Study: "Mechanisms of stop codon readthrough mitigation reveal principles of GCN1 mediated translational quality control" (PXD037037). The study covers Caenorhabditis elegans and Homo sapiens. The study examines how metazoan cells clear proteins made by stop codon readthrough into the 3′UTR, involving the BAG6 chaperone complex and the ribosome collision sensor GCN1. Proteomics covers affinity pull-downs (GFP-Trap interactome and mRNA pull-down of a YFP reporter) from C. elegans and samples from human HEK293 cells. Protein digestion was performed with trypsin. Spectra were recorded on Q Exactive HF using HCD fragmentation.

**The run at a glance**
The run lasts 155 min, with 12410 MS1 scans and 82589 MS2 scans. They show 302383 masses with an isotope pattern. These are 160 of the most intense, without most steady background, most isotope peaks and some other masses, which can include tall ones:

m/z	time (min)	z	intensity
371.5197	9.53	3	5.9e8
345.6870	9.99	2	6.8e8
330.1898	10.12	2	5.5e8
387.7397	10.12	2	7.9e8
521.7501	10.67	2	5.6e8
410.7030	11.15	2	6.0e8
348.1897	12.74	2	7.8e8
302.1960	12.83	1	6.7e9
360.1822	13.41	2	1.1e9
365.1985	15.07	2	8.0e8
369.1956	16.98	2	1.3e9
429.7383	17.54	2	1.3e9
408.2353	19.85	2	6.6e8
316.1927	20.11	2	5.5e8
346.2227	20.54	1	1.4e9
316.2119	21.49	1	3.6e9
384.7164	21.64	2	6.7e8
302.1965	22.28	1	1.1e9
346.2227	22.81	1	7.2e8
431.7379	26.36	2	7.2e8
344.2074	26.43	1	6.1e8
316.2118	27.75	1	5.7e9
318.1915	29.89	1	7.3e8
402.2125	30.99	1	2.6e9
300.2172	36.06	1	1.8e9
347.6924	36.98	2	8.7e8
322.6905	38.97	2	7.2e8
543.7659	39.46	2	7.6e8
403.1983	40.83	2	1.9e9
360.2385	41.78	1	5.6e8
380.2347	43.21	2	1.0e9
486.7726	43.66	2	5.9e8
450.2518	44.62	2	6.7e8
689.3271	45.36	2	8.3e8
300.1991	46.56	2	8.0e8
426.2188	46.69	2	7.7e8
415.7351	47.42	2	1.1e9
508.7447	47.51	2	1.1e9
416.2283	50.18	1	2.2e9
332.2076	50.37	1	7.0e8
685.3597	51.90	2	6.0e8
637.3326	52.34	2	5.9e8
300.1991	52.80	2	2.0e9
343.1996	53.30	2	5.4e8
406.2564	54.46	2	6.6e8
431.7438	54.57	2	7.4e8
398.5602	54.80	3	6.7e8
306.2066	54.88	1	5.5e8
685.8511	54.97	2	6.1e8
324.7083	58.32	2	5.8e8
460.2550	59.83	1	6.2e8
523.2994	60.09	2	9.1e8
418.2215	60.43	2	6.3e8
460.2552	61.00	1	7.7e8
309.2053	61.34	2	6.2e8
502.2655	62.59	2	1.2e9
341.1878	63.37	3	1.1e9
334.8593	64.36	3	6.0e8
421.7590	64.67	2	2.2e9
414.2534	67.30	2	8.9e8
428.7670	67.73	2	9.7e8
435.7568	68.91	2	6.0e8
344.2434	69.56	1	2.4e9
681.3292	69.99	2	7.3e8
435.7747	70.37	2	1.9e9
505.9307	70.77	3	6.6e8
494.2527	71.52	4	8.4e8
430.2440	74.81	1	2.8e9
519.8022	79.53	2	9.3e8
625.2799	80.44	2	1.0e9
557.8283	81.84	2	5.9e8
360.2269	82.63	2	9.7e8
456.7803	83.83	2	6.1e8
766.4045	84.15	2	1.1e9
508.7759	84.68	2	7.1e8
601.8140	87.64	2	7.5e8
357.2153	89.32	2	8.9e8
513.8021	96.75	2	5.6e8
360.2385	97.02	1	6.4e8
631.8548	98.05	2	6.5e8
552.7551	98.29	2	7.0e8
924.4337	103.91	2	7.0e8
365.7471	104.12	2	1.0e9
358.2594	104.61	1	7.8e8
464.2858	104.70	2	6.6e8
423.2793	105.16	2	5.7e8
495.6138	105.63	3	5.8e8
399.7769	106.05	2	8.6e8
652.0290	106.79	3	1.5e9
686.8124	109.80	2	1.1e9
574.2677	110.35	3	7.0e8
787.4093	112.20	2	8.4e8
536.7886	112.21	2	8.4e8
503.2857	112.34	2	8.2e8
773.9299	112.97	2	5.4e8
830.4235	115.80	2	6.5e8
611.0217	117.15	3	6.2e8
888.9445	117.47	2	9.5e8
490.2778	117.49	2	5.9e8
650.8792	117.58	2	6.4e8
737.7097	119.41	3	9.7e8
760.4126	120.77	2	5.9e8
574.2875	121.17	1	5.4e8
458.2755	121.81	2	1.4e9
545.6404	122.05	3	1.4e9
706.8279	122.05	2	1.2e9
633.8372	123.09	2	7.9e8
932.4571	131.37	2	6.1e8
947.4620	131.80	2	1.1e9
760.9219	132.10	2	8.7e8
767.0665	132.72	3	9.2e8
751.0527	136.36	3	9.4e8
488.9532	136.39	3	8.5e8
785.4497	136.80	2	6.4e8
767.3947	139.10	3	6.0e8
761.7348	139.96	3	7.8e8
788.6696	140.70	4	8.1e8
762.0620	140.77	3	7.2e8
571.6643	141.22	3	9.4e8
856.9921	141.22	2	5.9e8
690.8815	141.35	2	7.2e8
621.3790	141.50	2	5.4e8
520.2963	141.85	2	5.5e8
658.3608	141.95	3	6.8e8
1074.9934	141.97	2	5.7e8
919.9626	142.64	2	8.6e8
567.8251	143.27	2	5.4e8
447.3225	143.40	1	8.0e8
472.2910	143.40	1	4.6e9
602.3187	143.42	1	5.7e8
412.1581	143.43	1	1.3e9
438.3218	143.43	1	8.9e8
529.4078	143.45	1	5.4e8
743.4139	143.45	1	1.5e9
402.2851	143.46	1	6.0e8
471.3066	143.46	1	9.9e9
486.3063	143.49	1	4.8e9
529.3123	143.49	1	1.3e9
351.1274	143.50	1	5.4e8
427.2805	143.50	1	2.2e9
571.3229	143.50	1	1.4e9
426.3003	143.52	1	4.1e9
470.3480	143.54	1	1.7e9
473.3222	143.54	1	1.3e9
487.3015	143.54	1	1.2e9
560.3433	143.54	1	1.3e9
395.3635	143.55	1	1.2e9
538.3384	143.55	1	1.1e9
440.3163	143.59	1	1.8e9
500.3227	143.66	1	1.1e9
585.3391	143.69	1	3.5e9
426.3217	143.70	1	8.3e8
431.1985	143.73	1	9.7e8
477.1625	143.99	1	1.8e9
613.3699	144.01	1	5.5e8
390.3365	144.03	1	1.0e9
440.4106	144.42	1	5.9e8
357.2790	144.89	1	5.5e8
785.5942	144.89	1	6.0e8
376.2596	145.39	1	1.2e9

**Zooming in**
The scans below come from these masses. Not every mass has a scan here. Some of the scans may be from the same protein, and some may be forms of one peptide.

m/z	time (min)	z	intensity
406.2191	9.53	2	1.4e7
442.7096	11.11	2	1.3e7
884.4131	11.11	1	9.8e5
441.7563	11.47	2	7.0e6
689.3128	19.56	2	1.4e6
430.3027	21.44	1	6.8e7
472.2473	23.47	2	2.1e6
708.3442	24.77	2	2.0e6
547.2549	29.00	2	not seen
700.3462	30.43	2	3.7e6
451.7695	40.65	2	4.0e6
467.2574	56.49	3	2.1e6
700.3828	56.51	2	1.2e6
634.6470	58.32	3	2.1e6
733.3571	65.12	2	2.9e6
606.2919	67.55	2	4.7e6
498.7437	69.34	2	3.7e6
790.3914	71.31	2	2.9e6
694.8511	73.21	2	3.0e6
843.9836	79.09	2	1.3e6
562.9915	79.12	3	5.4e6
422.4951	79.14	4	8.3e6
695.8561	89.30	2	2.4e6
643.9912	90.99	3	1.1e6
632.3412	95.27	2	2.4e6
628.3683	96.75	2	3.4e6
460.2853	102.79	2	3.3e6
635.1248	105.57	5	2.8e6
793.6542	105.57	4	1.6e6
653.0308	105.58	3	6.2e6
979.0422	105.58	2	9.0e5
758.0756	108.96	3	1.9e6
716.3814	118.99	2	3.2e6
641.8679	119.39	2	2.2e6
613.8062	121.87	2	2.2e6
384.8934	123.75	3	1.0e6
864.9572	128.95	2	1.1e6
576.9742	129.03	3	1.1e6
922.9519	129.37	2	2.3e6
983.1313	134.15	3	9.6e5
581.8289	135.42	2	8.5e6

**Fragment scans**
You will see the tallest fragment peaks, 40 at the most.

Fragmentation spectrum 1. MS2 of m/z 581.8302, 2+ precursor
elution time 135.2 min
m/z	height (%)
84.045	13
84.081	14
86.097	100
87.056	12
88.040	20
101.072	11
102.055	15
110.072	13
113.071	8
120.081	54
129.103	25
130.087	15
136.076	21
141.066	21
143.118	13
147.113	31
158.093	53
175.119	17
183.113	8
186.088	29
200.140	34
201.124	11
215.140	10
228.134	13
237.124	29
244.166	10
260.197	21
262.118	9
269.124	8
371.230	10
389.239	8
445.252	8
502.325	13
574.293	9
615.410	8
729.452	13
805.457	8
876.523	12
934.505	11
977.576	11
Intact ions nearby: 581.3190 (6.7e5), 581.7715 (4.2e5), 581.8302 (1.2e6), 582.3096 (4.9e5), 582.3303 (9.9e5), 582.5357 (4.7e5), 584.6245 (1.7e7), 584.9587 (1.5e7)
Matched peaks:
- 84.045: immonium E-H2O
- 84.081: immonium K-NH3
- 86.097: immonium L/I
- 87.056: a1
- 102.055: immonium E
- 120.081: immonium F
- 129.103: y1-H2O
- 130.087: y1-NH3
- 147.113: y1
- 158.093: a2
- 186.088: b2
- 200.140: int(NL-CO)
- 228.134: int(NL)
- 260.197: y2
- 262.118: int(FN)
- 269.124: b3-H2O
- 371.230: y3-H2O
- 389.239: y3
- 502.325: y4
- 615.410: y5
- 729.452: y6
- 876.523: y7
- 977.576: y8
ID: NATFNLLELK [99%]

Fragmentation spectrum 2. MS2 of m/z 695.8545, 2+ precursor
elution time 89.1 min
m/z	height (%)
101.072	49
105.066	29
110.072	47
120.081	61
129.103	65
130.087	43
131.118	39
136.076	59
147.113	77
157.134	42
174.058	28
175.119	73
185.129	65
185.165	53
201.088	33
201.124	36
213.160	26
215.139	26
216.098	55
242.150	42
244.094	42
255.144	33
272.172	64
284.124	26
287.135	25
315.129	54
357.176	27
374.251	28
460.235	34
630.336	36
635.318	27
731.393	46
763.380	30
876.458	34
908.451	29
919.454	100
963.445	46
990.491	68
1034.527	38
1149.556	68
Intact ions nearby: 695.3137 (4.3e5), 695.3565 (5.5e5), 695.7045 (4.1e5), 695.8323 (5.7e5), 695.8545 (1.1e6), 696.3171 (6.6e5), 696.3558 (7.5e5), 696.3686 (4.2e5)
Matched peaks:
- 101.072: immonium Q
- 120.081: immonium F
- 175.119: y1
- 242.150: b2
- 255.144: y2-NH3
- 272.172: y2
- 357.176: b3
- 635.318: y5
- 763.380: y6
- 876.458: y7
- 1034.527: y9
- 1149.556: y10
ID: IQDSALQSEFPR [99%]

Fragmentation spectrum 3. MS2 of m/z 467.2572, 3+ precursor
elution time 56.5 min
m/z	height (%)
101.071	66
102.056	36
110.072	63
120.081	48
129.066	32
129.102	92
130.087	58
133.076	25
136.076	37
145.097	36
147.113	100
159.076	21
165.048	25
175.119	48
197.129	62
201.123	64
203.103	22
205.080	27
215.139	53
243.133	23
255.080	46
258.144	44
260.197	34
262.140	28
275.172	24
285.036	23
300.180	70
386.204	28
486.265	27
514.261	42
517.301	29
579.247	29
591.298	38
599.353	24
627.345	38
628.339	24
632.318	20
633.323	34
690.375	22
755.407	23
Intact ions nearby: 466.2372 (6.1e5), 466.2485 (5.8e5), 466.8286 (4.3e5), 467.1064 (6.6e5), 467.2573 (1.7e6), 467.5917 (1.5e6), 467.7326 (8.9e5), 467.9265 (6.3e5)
Matched peaks:
- 101.071: immonium Q
- 102.056: immonium E
- 129.102: y1-H2O
- 130.087: y1-NH3
- 147.113: y1
- 201.123: a2
- 258.144: y2-NH3
- 275.172: y2
- 386.204: y3-H2O
- 486.265: a4
- 514.261: b4
- 517.301: y4
- 599.353: a5
- 627.345: b5
- 628.339: y5-NH3
- 755.407: b6
ID: LDREIQQLEQK [99%]

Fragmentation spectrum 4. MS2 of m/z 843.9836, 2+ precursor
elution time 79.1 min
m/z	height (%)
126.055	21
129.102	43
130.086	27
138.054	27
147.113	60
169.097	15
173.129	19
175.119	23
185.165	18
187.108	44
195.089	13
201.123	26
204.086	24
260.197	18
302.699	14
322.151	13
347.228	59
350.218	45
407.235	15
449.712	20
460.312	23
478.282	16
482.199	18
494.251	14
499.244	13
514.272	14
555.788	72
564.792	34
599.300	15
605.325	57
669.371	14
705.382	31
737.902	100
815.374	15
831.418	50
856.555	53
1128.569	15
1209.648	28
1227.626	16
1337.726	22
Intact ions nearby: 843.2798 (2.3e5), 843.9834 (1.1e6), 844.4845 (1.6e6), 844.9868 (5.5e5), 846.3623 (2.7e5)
Matched peaks:
- 129.102: y1-H2O
- 130.086: y1-NH3
- 147.113: y1
- 173.129: int(VT-CO)
- 185.165: a2
- 195.089: int(HG)
- 201.123: int(VT)
- 260.197: y2
- 347.228: y3
- 350.218: b3
- 407.235: b4
- 460.312: y4
- 478.282: b5
- 514.272: b10++
- 555.788: b11-H2O++
- 564.792: b11++
- 605.325: b12-H2O++
- 669.371: y13++
- 705.382: b14-H2O++
- 737.902: y14++
- 831.418: b8
- 856.555: y8
- 1128.569: b11
- 1209.648: b12-H2O
- 1227.626: b12
- 1337.726: y13
ID: LVHGATHDPVTVISIK [99%]

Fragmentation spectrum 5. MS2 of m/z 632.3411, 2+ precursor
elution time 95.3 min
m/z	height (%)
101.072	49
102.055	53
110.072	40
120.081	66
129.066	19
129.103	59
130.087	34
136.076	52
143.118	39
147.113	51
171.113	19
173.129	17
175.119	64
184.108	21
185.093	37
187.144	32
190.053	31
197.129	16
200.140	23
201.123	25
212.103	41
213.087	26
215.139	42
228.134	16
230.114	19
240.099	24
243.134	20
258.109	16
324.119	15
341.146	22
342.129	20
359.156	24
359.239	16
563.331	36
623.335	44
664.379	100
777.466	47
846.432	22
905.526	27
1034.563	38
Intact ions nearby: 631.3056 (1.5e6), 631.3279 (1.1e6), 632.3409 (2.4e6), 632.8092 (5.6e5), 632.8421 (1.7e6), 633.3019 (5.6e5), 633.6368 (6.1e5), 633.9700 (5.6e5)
Matched peaks:
- 101.072: a1
- 102.055: immonium E
- 120.081: immonium F
- 175.119: y1
- 187.144: int(IT-CO)
- 197.129: int(IT-H2O)
- 212.103: b2-H2O
- 213.087: b2-NH3
- 215.139: int(IT)
- 230.114: b2
- 240.099: int(EQ-H2O)
- 258.109: int(EQ)
- 341.146: b3-H2O
- 342.129: b3-NH3
- 359.156: b3
- 359.239: y3
- 563.331: y5
- 623.335: precursor-H2O++
- 664.379: y6
- 777.466: y7
- 905.526: y8
- 1034.563: y9
ID: QTEQITGFAIR [99%]

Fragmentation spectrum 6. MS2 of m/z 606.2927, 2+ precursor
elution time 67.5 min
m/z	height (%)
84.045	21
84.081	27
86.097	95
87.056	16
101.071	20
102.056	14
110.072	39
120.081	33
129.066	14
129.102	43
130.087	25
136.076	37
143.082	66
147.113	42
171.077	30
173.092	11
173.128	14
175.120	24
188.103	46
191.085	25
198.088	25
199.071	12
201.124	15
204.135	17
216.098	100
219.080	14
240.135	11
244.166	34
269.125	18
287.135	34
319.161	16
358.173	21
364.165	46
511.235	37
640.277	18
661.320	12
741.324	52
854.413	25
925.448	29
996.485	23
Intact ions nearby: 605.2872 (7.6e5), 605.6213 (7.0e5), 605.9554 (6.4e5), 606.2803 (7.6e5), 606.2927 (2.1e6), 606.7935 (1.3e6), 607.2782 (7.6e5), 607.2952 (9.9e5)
Matched peaks:
- 84.045: immonium E-H2O
- 84.081: immonium K-NH3
- 86.097: immonium L/I
- 87.056: a1
- 102.056: immonium E
- 120.081: immonium F
- 129.102: y1-H2O
- 130.087: y1-NH3
- 143.082: int(AA)
- 147.113: y1
- 173.092: int(TA)
- 188.103: a2
- 198.088: b2-H2O
- 199.071: b2-NH3
- 204.135: y2
- 216.098: b2
- 269.125: b3-H2O
- 287.135: b3
- 358.173: b4
- 364.165: y3
- 511.235: y4
- 640.277: y5
- 741.324: y6
- 854.413: y7
- 925.448: y8
- 996.485: y9
ID: NTAAITEFC[+57.0215]GK [99%]

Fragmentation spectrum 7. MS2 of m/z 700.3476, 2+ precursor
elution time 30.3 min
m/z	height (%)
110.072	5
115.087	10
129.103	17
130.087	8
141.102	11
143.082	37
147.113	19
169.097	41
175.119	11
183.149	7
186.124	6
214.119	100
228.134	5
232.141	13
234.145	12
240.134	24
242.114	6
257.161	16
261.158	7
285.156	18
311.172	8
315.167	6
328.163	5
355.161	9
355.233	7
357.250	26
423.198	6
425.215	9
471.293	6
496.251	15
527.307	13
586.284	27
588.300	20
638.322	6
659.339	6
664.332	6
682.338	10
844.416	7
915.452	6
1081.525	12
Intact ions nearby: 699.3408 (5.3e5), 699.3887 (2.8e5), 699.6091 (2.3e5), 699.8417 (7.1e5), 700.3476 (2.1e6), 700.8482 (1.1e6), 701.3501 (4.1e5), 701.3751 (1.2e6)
Matched peaks: no ion series assigned
ID: none found

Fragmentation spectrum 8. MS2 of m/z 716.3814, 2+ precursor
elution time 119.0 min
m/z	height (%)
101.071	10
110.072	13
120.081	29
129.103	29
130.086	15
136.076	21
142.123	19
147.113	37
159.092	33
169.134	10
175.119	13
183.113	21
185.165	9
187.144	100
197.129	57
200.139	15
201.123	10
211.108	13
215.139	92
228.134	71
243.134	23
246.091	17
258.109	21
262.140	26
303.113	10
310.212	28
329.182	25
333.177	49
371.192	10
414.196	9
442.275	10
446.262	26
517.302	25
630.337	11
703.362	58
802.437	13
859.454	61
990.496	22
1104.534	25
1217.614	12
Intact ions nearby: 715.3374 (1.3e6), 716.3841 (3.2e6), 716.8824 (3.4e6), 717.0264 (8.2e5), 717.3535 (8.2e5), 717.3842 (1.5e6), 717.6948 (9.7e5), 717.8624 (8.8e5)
Matched peaks: no ion series assigned
ID: not identified

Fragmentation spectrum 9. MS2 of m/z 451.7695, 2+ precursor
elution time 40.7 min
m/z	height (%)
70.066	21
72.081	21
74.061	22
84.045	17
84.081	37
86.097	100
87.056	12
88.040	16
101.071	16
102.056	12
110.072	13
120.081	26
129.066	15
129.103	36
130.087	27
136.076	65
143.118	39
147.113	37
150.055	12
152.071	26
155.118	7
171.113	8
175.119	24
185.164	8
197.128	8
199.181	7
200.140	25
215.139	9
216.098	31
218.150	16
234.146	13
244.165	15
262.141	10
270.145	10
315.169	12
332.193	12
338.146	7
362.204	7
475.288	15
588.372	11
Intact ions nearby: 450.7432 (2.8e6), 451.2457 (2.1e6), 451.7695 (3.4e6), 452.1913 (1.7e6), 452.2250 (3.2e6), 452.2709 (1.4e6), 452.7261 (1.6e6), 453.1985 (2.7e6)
Matched peaks:
- 72.081: immonium V
- 74.061: a1
- 84.045: immonium Q-NH3
- 84.081: immonium K-NH3
- 86.097: immonium L/I
- 87.056: immonium N
- 101.071: immonium Q
- 129.103: y1-H2O
- 130.087: y1-NH3
- 147.113: y1
- 216.098: b2
- 234.146: y2
- 315.169: b3
- 362.204: y3
- 475.288: y4
- 588.372: y5
ID: TNVILQSK [99%]

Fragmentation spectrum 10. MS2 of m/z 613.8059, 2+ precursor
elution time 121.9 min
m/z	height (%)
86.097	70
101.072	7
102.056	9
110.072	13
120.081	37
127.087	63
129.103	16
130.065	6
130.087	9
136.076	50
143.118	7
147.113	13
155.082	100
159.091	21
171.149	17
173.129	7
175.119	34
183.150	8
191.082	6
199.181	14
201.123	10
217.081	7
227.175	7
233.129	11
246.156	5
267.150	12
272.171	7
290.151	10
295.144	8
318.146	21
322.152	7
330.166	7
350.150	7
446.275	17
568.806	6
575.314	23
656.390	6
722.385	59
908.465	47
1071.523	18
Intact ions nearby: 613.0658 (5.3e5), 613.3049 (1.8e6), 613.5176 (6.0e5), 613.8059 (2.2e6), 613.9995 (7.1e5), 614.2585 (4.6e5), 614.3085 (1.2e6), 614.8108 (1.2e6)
Matched peaks:
- 102.056: immonium E
- 120.081: immonium F
- 127.087: a2
- 136.076: immonium Y
- 155.082: b2
- 159.091: immonium W
- 173.129: int(TV-CO)
- 175.119: y1
- 201.123: int(TV)
- 246.156: y2
- 290.151: a3
- 318.146: b3
- 330.166: int(ETV)
- 350.150: int(YW)
- 446.275: y4
- 575.314: y5
- 722.385: y6
- 908.465: y7
- 1071.523: y8
ID: GPYWFETVAR picked at isotope +1 [99%]

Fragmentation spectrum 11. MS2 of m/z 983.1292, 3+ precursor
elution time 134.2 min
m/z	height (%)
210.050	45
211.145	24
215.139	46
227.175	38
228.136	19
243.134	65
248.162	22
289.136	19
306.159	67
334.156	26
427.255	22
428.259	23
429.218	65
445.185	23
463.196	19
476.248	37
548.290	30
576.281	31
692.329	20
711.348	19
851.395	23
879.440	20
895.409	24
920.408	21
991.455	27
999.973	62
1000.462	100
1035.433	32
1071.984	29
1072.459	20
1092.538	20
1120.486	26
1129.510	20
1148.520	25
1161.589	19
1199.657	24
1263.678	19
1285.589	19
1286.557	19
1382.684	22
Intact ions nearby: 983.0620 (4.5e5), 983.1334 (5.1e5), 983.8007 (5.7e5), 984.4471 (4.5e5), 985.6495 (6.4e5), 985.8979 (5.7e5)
Matched peaks:
- 211.145: int(PL)
- 215.139: a2
- 243.134: b2
- 248.162: y2
- 306.159: int(WF-CO)
- 334.156: int(WF)
- 429.218: b3
- 445.185: int(EWF-H2O)
- 463.196: int(EWF)
- 476.248: y4
- 548.290: a4
- 576.281: b4
- 692.329: y6
- 920.408: y8
- 991.455: y19-NH3++
- 999.973: y19++
- 1035.433: y9
- 1071.984: y21++
- 1120.486: y22-H2O++
- 1129.510: y22++
- 1148.520: y10
- 1285.589: y11
ID: IEWFLN[+0.9840]GSPLSSGGNTHIDNNTDNNTK picked at isotope +1 [80%]; or IEWFLNGSPLSSGGNTHIDNNTDNNTK picked at isotope +2 [10%]
A deamidated peptide is hard to tell from a heavier isotope of the unmodified one.

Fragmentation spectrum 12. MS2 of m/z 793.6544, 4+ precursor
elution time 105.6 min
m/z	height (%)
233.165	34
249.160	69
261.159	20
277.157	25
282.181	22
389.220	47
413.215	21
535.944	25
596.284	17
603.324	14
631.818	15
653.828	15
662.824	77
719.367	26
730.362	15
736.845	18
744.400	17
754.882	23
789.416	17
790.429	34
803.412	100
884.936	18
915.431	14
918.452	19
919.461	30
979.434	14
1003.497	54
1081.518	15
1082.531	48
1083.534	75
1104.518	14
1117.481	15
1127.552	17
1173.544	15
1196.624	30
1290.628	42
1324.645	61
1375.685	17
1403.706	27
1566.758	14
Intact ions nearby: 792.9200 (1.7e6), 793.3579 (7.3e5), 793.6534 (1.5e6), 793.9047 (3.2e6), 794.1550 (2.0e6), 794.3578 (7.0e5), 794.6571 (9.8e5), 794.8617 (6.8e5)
Matched peaks:
- 249.160: a2
- 277.157: b2
- 282.181: int(PAL)
- 413.215: y3
- 535.944: y14+++
- 596.284: b10++
- 603.324: int(PALPSH)
- 653.828: y11-H2O++
- 662.824: y11++
- 719.367: y12++
- 754.882: y13++
- 803.412: y14++
- 884.936: y15++
- 1003.497: y8
- 1104.518: b9
- 1173.544: b10-H2O
- 1290.628: b11
- 1324.645: y11
- 1403.706: b12
- 1566.758: b13
ID: YLEANDRIESVLYPALPSHPQHEVHEK [90%]

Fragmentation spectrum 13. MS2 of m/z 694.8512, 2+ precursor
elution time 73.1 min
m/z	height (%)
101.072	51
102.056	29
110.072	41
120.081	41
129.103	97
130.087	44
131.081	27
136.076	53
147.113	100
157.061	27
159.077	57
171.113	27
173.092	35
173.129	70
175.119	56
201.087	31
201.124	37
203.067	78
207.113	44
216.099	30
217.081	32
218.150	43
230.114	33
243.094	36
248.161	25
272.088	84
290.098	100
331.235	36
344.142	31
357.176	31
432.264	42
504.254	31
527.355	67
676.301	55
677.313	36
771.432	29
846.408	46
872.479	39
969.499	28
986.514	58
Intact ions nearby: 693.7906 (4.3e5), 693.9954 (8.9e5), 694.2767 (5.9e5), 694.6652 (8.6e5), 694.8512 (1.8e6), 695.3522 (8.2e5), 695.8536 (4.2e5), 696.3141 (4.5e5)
Matched peaks:
- 102.056: immonium E
- 129.103: y1-H2O
- 130.087: y1-NH3
- 147.113: y1
- 201.124: y2-NH3
- 203.067: b2
- 216.099: int(NT)
- 217.081: int(TD)
- 218.150: y2
- 272.088: b3-H2O
- 290.098: b3
- 331.235: y3
- 527.355: y5
- 771.432: y7
- 872.479: y8
- 969.499: y9-NH3
- 986.514: y9
ID: SDSLNTDEPVLAK [99%]

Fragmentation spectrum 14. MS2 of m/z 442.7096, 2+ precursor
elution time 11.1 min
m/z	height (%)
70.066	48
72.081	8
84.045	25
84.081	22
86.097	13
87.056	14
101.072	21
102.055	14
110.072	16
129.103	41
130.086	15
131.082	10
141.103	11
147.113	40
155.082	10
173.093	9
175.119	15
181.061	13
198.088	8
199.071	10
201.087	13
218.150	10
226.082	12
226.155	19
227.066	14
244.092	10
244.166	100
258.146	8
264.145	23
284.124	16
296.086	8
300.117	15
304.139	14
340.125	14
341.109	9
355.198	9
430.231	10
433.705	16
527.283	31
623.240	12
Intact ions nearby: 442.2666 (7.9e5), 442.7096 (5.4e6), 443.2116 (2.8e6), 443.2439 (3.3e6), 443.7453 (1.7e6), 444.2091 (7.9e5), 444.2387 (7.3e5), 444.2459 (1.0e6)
Matched peaks:
- 70.066: immonium P
- 84.045: immonium E-H2O
- 84.081: immonium K-NH3
- 87.056: immonium N
- 101.072: a1
- 102.055: immonium E
- 129.103: y1-H2O
- 130.086: y1-NH3
- 147.113: y1
- 155.082: int(PG)
- 226.082: b2-H2O
- 226.155: y2-H2O
- 227.066: b2-NH3
- 244.092: b2
- 244.166: y2
- 264.145: y5++
- 284.124: int(PGE)
- 340.125: b3-H2O
- 341.109: b3-NH3
- 355.198: y3-H2O
- 430.231: y4
- 433.705: precursor-H2O++
- 527.283: y5
- 623.240: b6-H2O
ID: QDNPGEPK [99%]

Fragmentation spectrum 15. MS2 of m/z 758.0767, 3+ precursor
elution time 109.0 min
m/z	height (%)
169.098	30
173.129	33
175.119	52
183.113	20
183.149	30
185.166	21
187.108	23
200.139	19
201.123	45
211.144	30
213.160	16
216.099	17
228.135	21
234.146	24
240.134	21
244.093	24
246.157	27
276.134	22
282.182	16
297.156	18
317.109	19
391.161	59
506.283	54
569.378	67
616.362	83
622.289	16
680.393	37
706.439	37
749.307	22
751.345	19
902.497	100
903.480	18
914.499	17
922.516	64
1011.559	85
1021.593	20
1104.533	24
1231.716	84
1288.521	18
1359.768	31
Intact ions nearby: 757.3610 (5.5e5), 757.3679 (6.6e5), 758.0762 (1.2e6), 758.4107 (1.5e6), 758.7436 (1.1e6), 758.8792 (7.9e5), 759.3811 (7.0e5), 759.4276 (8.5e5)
Matched peaks:
- 169.098: b2-H2O
- 175.119: y1
- 183.149: int(PL-CO)
- 185.166: int(LV-CO)
- 187.108: b2
- 211.144: int(PL)
- 213.160: int(LV)
- 216.099: int(NE-CO)
- 228.135: int(GIG)
- 240.134: b3-H2O
- 244.093: int(NE)
- 246.157: y2
- 282.182: int(APL)
- 569.378: y5
- 616.362: y11++
- 680.393: y13++
- 706.439: y6
- 922.516: y8
- 1021.593: y9
- 1231.716: y11
- 1359.768: y13
ID: VSAQNENGIGAPLVSEHPIIAR [90%]

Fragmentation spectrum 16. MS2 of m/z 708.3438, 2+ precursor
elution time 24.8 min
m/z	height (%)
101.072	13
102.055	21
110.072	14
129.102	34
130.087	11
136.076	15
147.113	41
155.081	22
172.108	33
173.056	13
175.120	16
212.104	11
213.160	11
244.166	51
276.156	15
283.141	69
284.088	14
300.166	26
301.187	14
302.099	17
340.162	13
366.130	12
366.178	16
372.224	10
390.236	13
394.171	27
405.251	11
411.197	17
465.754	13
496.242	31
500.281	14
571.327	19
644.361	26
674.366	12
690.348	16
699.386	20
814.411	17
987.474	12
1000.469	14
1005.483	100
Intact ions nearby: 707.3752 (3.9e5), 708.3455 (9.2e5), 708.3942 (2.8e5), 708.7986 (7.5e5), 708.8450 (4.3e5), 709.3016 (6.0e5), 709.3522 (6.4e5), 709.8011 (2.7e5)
Matched peaks:
- 101.072: a2
- 129.102: y1-H2O
- 130.087: y1-NH3
- 147.113: y1
- 212.104: int(GPG)
- 283.141: b4
- 301.187: y3-H2O
- 340.162: int(GPGQ)
- 372.224: y4-H2O
- 390.236: y4
- 394.171: b5-NH3
- 411.197: b5
- 987.474: y11-H2O
- 1005.483: y11
ID: AGPGQPSDSSAAATAK [90%]

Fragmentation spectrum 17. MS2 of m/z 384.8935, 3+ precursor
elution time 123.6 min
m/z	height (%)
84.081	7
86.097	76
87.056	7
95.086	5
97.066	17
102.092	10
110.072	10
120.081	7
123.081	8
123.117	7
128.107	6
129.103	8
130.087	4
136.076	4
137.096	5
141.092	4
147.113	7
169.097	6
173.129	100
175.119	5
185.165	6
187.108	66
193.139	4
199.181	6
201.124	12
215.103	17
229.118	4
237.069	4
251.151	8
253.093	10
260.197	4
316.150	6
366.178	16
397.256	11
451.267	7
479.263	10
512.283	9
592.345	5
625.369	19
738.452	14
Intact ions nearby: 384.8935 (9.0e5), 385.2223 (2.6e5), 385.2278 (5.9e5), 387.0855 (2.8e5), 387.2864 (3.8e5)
Matched peaks:
- 84.081: immonium K-NH3
- 86.097: immonium L/I
- 110.072: immonium H
- 129.103: y1-H2O
- 130.087: y1-NH3
- 147.113: y1
- 173.129: a2
- 187.108: int(DV-CO)
- 201.124: b2
- 215.103: int(DV)
- 229.118: int(LD)
- 251.151: int(HL)
- 253.093: int(DH)
- 260.197: y2
- 316.150: b3
- 366.178: int(LDH)
- 397.256: y3
- 479.263: int(ILDH)
- 512.283: y4
- 625.369: y5
- 738.452: y6
ID: SLDVILDHLK [99%]

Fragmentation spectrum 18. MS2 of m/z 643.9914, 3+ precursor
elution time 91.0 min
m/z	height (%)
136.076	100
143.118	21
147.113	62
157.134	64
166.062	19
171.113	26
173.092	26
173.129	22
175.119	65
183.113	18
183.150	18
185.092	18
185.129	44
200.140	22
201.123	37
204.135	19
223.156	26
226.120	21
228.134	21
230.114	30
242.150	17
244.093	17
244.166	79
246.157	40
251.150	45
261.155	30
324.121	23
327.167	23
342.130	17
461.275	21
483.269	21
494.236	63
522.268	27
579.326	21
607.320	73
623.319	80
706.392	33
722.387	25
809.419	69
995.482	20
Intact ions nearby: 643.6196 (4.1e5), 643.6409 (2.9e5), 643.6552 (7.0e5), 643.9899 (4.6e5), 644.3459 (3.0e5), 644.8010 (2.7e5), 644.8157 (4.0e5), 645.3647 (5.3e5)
Matched peaks:
- 175.119: y1
- 223.156: a2
- 228.134: int(LGG)
- 244.093: int(GGE)
- 246.157: y2
- 251.150: b2
- 494.236: b5
- 522.268: y4
- 579.326: a6
- 607.320: b6
- 623.319: y5
- 706.392: b7
- 722.387: y6
- 809.419: y7
- 995.482: y9
ID: HLGGEIVNNGESVTFEAR picked at isotope +1 [98%]

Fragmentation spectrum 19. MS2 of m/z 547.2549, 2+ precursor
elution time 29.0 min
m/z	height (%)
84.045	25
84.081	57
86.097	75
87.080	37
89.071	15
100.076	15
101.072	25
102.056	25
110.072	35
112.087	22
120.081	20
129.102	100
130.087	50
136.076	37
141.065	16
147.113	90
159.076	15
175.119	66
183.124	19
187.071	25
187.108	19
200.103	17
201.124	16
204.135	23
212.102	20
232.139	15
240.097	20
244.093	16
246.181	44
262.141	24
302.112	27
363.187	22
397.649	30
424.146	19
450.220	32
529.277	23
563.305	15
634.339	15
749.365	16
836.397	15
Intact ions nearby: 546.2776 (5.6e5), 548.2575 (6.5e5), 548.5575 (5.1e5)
Matched peaks:
- 84.045: immonium E-H2O
- 84.081: immonium K-NH3
- 86.097: immonium L/I
- 102.056: a1
- 129.102: y1-H2O
- 130.087: y1-NH3
- 147.113: y1
- 159.076: a2
- 187.071: b2
- 240.097: b3-H2O
- 262.141: y2
- 363.187: y3
- 450.220: y4
- 563.305: y5
- 634.339: y6
- 749.365: y7
- 836.397: y8
ID: EGASDALSTDK [99%]

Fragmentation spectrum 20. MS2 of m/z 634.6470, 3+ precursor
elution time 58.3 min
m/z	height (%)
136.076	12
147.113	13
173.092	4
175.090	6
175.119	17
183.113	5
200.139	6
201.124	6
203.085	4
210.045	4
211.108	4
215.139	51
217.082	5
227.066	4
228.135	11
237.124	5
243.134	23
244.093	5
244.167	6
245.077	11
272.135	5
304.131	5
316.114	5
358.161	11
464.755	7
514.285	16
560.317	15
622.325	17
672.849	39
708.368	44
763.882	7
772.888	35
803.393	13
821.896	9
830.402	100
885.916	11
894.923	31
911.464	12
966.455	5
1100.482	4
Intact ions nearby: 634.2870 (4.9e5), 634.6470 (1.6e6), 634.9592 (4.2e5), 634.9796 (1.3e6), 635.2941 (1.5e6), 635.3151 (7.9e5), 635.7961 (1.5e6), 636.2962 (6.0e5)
Matched peaks:
- 173.092: int(AT)
- 175.119: y1
- 215.139: a2
- 217.082: int(SE)
- 227.066: int(ED-H2O)
- 243.134: b2
- 245.077: int(ED)
- 272.135: y2-NH3
- 316.114: int(DEA)
- 358.161: b3
- 464.755: y8++
- 514.285: y9++
- 560.317: y5
- 622.325: y11++
- 672.849: y12++
- 708.368: y13++
- 763.882: y14-H2O++
- 772.888: y14++
- 821.896: y15-NH3++
- 830.402: y15++
- 885.916: y16-H2O++
- 894.923: y16++
- 911.464: y8-NH3
ID: LEDEATSEVPRDTAVNR [99%]

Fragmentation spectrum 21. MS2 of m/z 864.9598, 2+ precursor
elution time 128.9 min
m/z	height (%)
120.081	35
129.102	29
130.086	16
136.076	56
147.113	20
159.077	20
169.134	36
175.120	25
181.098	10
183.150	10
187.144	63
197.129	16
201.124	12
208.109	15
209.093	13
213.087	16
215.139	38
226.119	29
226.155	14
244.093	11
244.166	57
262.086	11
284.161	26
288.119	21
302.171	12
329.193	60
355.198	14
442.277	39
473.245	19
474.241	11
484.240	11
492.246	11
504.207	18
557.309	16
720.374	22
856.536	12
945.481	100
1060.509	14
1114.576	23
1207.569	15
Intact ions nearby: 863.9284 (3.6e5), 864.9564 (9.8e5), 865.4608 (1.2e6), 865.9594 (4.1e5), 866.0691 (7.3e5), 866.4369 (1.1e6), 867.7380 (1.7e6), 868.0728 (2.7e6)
Matched peaks:
- 129.102: y1-H2O
- 130.086: y1-NH3
- 147.113: y1
- 187.144: a2
- 197.129: b2-H2O
- 215.139: b2
- 226.155: y2-H2O
- 244.166: y2
- 284.161: b3-H2O
- 288.119: int(SAE)
- 302.171: b3
- 355.198: b4-H2O
- 484.240: b5-H2O
- 1114.576: y10
ID: TLSAELGETINENIPK [90%]

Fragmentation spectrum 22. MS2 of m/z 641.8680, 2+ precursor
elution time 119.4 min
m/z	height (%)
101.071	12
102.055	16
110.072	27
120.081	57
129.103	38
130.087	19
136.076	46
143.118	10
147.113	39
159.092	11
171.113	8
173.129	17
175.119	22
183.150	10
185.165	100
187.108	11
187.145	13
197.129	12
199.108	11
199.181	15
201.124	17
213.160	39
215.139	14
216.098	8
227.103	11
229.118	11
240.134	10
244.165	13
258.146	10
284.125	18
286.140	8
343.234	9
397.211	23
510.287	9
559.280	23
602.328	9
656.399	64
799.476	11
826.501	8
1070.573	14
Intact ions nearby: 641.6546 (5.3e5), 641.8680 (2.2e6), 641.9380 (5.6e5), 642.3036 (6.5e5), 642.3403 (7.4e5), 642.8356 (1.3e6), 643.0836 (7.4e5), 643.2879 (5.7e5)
Matched peaks:
- 102.055: immonium E
- 129.103: y1-H2O
- 130.087: y1-NH3
- 147.113: y1
- 185.165: a2
- 213.160: b2
- 284.125: int(PGE)
- 286.140: int(DGI)
- 397.211: int(IPGE)
- 656.399: y6
- 826.501: y8
- 1070.573: y10
ID: IVEDGIPGELLK [90%]

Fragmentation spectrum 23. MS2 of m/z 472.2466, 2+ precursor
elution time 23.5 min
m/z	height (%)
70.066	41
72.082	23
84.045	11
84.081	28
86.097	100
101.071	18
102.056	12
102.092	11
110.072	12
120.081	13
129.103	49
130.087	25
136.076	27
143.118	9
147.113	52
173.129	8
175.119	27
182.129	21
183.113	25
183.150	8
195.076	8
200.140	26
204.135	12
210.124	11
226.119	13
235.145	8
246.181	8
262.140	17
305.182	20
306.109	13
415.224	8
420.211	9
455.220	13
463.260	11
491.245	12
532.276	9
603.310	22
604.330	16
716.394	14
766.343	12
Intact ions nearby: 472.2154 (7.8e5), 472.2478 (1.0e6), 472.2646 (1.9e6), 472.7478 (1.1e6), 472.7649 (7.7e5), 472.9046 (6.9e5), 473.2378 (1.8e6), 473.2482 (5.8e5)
Matched peaks:
- 70.066: immonium P
- 84.045: immonium Q-NH3
- 84.081: immonium K-NH3
- 86.097: immonium L/I
- 101.071: immonium Q
- 129.103: y1-H2O
- 130.087: y1-NH3
- 147.113: y1
- 195.076: b2-NH3
- 204.135: y2
- 305.182: y3
- 415.224: y8++
- 420.211: y4
- 491.245: y5
- 604.330: y6
ID: NPQLADTGK [99%]

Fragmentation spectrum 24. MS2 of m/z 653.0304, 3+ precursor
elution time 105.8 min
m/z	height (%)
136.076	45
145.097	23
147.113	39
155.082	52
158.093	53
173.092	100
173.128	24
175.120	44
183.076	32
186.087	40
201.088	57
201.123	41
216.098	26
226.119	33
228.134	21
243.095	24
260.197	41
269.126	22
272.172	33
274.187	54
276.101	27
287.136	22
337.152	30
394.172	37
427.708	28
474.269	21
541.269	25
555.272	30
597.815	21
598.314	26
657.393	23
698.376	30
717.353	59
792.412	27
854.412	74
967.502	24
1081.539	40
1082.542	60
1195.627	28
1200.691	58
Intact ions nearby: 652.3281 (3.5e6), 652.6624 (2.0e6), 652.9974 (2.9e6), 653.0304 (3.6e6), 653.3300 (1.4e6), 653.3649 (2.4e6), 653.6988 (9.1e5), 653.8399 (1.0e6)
Matched peaks:
- 147.113: y1
- 158.093: a2
- 186.087: b2
- 216.098: int(GGT)
- 228.134: int(IGG)
- 260.197: y2
- 269.126: b3-H2O
- 287.136: b3
- 657.393: y12++
- 1200.691: y11
ID: NATNATAIGGTVIIREDLK [90%]
Likely interfering peptide: EAATGMSLINLHNEAEVR/3 at m/z 652.33, with y1 175.120, b2 201.088, y2 274.187, y4 474.269, y6 717.353, y7 854.412, y8 967.502, y9 1081.539

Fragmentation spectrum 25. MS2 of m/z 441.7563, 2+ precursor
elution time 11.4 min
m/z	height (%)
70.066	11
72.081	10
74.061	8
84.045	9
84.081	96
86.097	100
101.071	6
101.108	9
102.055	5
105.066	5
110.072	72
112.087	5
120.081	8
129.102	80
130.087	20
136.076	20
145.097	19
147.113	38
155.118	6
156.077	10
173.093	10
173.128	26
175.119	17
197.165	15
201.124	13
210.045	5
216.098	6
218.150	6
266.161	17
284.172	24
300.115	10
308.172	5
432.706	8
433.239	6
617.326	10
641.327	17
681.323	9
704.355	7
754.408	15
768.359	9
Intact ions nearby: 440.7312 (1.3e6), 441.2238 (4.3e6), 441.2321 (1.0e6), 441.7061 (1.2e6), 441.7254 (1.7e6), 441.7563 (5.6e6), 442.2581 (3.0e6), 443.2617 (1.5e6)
Matched peaks:
- 84.045: immonium E-H2O
- 84.081: immonium K-NH3
- 86.097: immonium L/I
- 101.108: a1
- 102.055: immonium E
- 110.072: immonium H
- 129.102: y1-H2O
- 130.087: y1-NH3
- 147.113: y1
- 266.161: y2-H2O
- 284.172: y2
- 433.239: precursor-NH3++
- 641.327: y5
- 754.408: y6
ID: KIDEIHK [98%]

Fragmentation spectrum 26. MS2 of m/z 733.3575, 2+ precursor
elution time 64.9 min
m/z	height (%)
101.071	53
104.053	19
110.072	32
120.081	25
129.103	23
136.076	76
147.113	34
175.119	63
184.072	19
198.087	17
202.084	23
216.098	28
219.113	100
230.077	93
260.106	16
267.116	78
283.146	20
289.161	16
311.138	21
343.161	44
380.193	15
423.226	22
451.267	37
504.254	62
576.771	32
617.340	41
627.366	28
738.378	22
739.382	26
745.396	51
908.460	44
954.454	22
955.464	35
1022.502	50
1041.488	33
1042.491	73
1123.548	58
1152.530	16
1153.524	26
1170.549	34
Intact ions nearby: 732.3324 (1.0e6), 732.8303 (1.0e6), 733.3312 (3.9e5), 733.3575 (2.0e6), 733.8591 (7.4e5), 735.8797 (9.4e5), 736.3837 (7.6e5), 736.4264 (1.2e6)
Matched peaks:
- 101.071: immonium Q
- 136.076: immonium Y
- 175.119: y1
- 198.087: int(TN-H2O)
- 202.084: a2
- 216.098: int(TN)
- 230.077: b2
- 289.161: y2
- 343.161: b3
- 504.254: y4
- 617.340: y5
- 745.396: y6
- 908.460: y7
- 1022.502: y8
- 1123.548: y9
ID: NDLTNYQISQNR [99%]
Likely interfering peptide: YMQSSETADIYR/2 at m/z 732.33, with y3 451.267, y6 738.378, y8 954.454, y9 1041.488

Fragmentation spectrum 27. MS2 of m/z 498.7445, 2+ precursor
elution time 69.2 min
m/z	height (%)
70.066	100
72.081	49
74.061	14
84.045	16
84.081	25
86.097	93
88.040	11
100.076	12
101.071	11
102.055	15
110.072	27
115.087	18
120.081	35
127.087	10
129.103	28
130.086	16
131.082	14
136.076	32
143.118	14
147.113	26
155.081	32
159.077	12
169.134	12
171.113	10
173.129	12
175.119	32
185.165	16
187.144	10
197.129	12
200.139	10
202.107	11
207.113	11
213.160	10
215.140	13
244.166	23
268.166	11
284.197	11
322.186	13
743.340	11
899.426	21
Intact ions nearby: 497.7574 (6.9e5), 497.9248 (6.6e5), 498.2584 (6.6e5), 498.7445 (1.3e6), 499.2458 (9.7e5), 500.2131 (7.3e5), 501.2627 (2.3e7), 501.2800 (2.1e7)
Matched peaks:
- 70.066: immonium P
- 72.081: immonium V
- 84.045: immonium E-H2O
- 102.055: immonium E
- 120.081: immonium F
- 127.087: a2
- 136.076: immonium Y
- 155.081: b2
- 175.119: y1
- 322.186: y2
- 743.340: y5
- 899.426: y7
ID: PGVEYEFR [98%]

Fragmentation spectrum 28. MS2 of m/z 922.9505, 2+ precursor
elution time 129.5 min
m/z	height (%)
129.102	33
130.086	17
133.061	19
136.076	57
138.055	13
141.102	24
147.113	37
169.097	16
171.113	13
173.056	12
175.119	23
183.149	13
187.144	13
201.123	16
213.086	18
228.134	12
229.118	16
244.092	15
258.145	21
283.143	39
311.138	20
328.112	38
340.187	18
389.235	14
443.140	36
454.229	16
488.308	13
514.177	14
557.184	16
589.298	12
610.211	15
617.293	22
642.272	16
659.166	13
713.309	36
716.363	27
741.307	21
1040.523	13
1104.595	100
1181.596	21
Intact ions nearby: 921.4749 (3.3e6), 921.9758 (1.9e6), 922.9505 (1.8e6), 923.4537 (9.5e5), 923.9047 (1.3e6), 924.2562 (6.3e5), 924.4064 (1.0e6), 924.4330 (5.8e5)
Matched peaks:
- 129.102: y1-H2O
- 130.086: y1-NH3
- 136.076: immonium Y
- 141.102: a2
- 147.113: y1
- 169.097: b2
- 228.134: int(GGI)
- 258.145: y2-H2O
- 328.112: int(PDD)
- 340.187: int(PIE)
- 389.235: y3
- 443.140: int(PDDD)
- 454.229: int(PIEN)
- 488.308: y4
- 514.177: b5
- 557.184: int(PDDDGG)
- 610.211: b7-H2O
- 617.293: int(PIENY)
- 713.309: a8
- 716.363: int(PIENYV)
- 741.307: b8
- 1104.595: y9
ID: APDDDGGIPIENYVIEK [90%]

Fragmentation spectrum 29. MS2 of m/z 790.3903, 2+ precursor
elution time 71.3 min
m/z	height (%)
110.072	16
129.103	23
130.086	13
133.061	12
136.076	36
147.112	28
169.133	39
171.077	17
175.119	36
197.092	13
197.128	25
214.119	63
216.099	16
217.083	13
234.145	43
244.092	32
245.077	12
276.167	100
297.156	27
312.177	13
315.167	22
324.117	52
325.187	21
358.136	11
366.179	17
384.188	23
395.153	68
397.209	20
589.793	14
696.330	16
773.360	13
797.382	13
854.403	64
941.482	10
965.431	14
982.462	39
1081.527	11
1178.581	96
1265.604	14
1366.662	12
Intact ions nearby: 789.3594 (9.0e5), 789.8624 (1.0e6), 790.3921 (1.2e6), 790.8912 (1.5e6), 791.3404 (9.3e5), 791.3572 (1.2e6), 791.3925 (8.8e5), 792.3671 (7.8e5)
Matched peaks:
- 169.133: int(PV-CO)
- 175.119: y1
- 197.092: b2-NH3
- 197.128: int(PV)
- 214.119: b2
- 216.099: int(NT)
- 217.083: int(DT)
- 276.167: y2
- 297.156: b3-H2O
- 315.167: b3
- 325.187: int(PVQ)
- 384.188: b4-H2O
- 589.793: y11++
- 696.330: y6
- 797.382: y7
- 854.403: y8
- 965.431: y9-NH3
- 982.462: y9
- 1081.527: y10
- 1178.581: y11
- 1265.604: y12
- 1366.662: y13
ID: VNTSPVQGTAFSDTR [99%]

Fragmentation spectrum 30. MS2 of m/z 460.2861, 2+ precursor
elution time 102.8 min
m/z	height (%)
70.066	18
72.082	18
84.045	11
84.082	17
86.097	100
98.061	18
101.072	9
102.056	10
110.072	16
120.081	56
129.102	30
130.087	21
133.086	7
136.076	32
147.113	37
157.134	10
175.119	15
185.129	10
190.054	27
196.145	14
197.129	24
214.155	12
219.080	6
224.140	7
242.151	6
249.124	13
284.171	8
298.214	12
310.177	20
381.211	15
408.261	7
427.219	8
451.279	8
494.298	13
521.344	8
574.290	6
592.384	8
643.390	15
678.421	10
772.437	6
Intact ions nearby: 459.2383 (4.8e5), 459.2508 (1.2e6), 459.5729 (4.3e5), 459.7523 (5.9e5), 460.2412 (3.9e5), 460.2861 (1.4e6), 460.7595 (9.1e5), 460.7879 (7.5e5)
Matched peaks:
- 84.045: immonium Q-NH3
- 84.082: immonium K-NH3
- 86.097: immonium L/I
- 101.072: a1
- 129.102: y1-H2O
- 130.087: y1-NH3
- 136.076: immonium Y
- 147.113: y1
- 157.134: int(LA-CO)
- 185.129: int(LA)
- 214.155: a2
- 224.140: b2-H2O
- 242.151: b2
- 298.214: int(LAL)
- 310.177: y2
- 381.211: y3
- 408.261: b4-H2O
- 451.279: precursor-H2O++
- 494.298: y4
- 521.344: b5-H2O
- 592.384: b6-H2O
- 678.421: y6
ID: QLALLAYK [99%]

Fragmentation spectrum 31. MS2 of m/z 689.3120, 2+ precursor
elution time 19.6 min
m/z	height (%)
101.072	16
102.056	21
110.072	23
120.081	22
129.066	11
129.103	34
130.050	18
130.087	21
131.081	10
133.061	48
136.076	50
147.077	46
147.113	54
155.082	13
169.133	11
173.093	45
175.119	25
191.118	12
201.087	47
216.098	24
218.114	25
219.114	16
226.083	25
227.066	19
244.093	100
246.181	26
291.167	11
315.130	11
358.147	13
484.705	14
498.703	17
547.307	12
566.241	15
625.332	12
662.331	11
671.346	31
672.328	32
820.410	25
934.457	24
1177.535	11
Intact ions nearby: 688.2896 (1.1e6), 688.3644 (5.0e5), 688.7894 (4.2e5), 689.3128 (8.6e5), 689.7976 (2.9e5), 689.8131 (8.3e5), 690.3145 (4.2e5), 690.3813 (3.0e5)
Matched peaks:
- 102.056: immonium E
- 129.103: y1-H2O
- 130.087: y1-NH3
- 147.113: y1
- 173.093: a2
- 201.087: b2
- 246.181: y2
- 315.130: b3
- 547.307: y5
- 662.331: y6
- 820.410: y8
- 934.457: y9
- 1177.535: y11
ID: AENENGTDTAEVK [99%]

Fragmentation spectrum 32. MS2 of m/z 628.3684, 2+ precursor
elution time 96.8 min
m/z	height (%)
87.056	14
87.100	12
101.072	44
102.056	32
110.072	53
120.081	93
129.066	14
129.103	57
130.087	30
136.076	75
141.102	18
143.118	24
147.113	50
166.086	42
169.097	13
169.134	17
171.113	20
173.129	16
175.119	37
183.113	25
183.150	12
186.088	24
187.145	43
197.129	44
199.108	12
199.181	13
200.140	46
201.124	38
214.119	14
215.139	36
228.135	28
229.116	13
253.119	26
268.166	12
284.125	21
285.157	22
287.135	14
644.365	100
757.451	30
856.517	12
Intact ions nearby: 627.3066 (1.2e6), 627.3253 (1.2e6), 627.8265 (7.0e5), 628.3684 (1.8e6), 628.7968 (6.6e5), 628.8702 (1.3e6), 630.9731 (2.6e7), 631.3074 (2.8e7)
Matched peaks:
- 87.056: immonium N
- 102.056: immonium E
- 129.103: y1-H2O
- 130.087: y1-NH3
- 147.113: y1
- 187.145: a2
- 197.129: b2-H2O
- 215.139: b2
- 268.166: b3-H2O
- 284.125: int(PGE)
- 285.157: int(ANV)
- 287.135: int(TAN)
- 644.365: y6
- 757.451: y7
- 856.517: y8
ID: LTANVIPGETLK [90%]

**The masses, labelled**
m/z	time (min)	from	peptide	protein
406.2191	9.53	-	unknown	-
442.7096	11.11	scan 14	QDNPGEPK	cth-2
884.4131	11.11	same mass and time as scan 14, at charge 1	QDNPGEPK	cth-2
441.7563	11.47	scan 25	KIDEIHK	unc-22
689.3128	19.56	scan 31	AENENGTDTAEVK	unc-22
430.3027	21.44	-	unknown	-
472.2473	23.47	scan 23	NPQLADTGK	unc-22
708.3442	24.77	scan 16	AGPGQPSDSSAAATAK	unc-22
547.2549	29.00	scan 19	EGASDALSTDK	unc-22
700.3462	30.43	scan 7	unknown	-
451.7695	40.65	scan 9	TNVILQSK	npp-8
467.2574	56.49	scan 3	LDREIQQLEQK	chmp-7
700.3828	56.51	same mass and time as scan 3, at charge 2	LDREIQQLEQK	chmp-7
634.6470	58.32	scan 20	LEDEATSEVPRDTAVNR	npp-8
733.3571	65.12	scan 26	NDLTNYQISQNR	T-complex protein 11-like protein 1 (G5ECL1)
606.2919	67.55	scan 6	NTAAITEFC[+57.0215]GK	mif-2
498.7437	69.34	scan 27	PGVEYEFR	unc-22
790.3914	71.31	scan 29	VNTSPVQGTAFSDTR	unc-22
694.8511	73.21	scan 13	SDSLNTDEPVLAK	unc-22
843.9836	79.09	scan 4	LVHGATHDPVTVISIK	mif-2
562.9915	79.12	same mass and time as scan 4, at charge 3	LVHGATHDPVTVISIK	mif-2
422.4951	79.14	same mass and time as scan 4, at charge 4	LVHGATHDPVTVISIK	mif-2
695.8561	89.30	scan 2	IQDSALQSEFPR	ndx-9
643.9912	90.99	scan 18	HLGGEIVNNGESVTFEAR picked at isotope +1	unc-22
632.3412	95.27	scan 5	QTEQITGFAIR	Winged helix-turn-helix domain-containing protein (H2L0A6)
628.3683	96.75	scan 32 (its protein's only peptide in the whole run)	LTANVIPGETLK	rcd-1 (rests on one peptide)
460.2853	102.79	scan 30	QLALLAYK	npp-8
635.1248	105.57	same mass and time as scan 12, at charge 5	YLEANDRIESVLYPALPSHPQHEVHEK	cth-2
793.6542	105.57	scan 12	YLEANDRIESVLYPALPSHPQHEVHEK	cth-2
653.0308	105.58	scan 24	NATNATAIGGTVIIREDLK	pmt-2
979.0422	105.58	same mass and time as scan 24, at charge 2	NATNATAIGGTVIIREDLK	pmt-2
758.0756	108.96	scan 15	VSAQNENGIGAPLVSEHPIIAR	unc-22
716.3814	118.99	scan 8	unknown	-
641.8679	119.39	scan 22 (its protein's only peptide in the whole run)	IVEDGIPGELLK	mrp-3 (rests on one peptide)
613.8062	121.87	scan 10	GPYWFETVAR picked at isotope +1	acbp-5
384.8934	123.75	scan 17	SLDVILDHLK	chmp-7
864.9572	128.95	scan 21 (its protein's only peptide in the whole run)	TLSAELGETINENIPK	lin-35 (rests on one peptide)
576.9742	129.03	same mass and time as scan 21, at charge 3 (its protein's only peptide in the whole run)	TLSAELGETINENIPK	lin-35 (rests on one peptide)
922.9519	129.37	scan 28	APDDDGGIPIENYVIEK	unc-22
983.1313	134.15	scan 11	IEWFLN[+0.9840]GSPLSSGGNTHIDNNTDNNTK picked at isotope +1 (uncertain)	unc-22
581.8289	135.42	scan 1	NATFNLLELK	chmp-7

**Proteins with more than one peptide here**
- Scans 1, 3 and 17: 3 peptides of Charged multivesicular body protein 7 (chmp-7, Q22718). These scans cover residues 52-61, 73-82 and 228-238 of its 411 residues.
- Scans 4 and 6: 2 peptides of MIF-like protein mif-2 (mif-2, Q18785). These scans cover residues 48-63 and 76-86 of its 120 residues.
- Scans 9, 20 and 30: 3 peptides of Nucleoporin_N domain-containing protein (npp-8, Q95Y15). These scans cover residues 908-915, 946-962 and 991-998 of its 1340 residues.
- Scans 11, 13, 15, 16, 18, 19, 23, 25, 27, 28, 29 and 31: 12 peptides of Twitchin (unc-22, Q23551). These scans cover residues 1563-1571, 2265-2275, 3090-3106, 3344-3356, 3595-3621, 3959-3965, 4115-4122, 4326-4338, 4393-4407, 4424-4439, 5794-5815 and 6977-6994 of its 7158 residues.
- Scans 12 and 14: 2 peptides of Putative cystathionine gamma-lyase 2 (cth-2, P55216). These scans cover residues 38-45 and 270-296 of its 392 residues.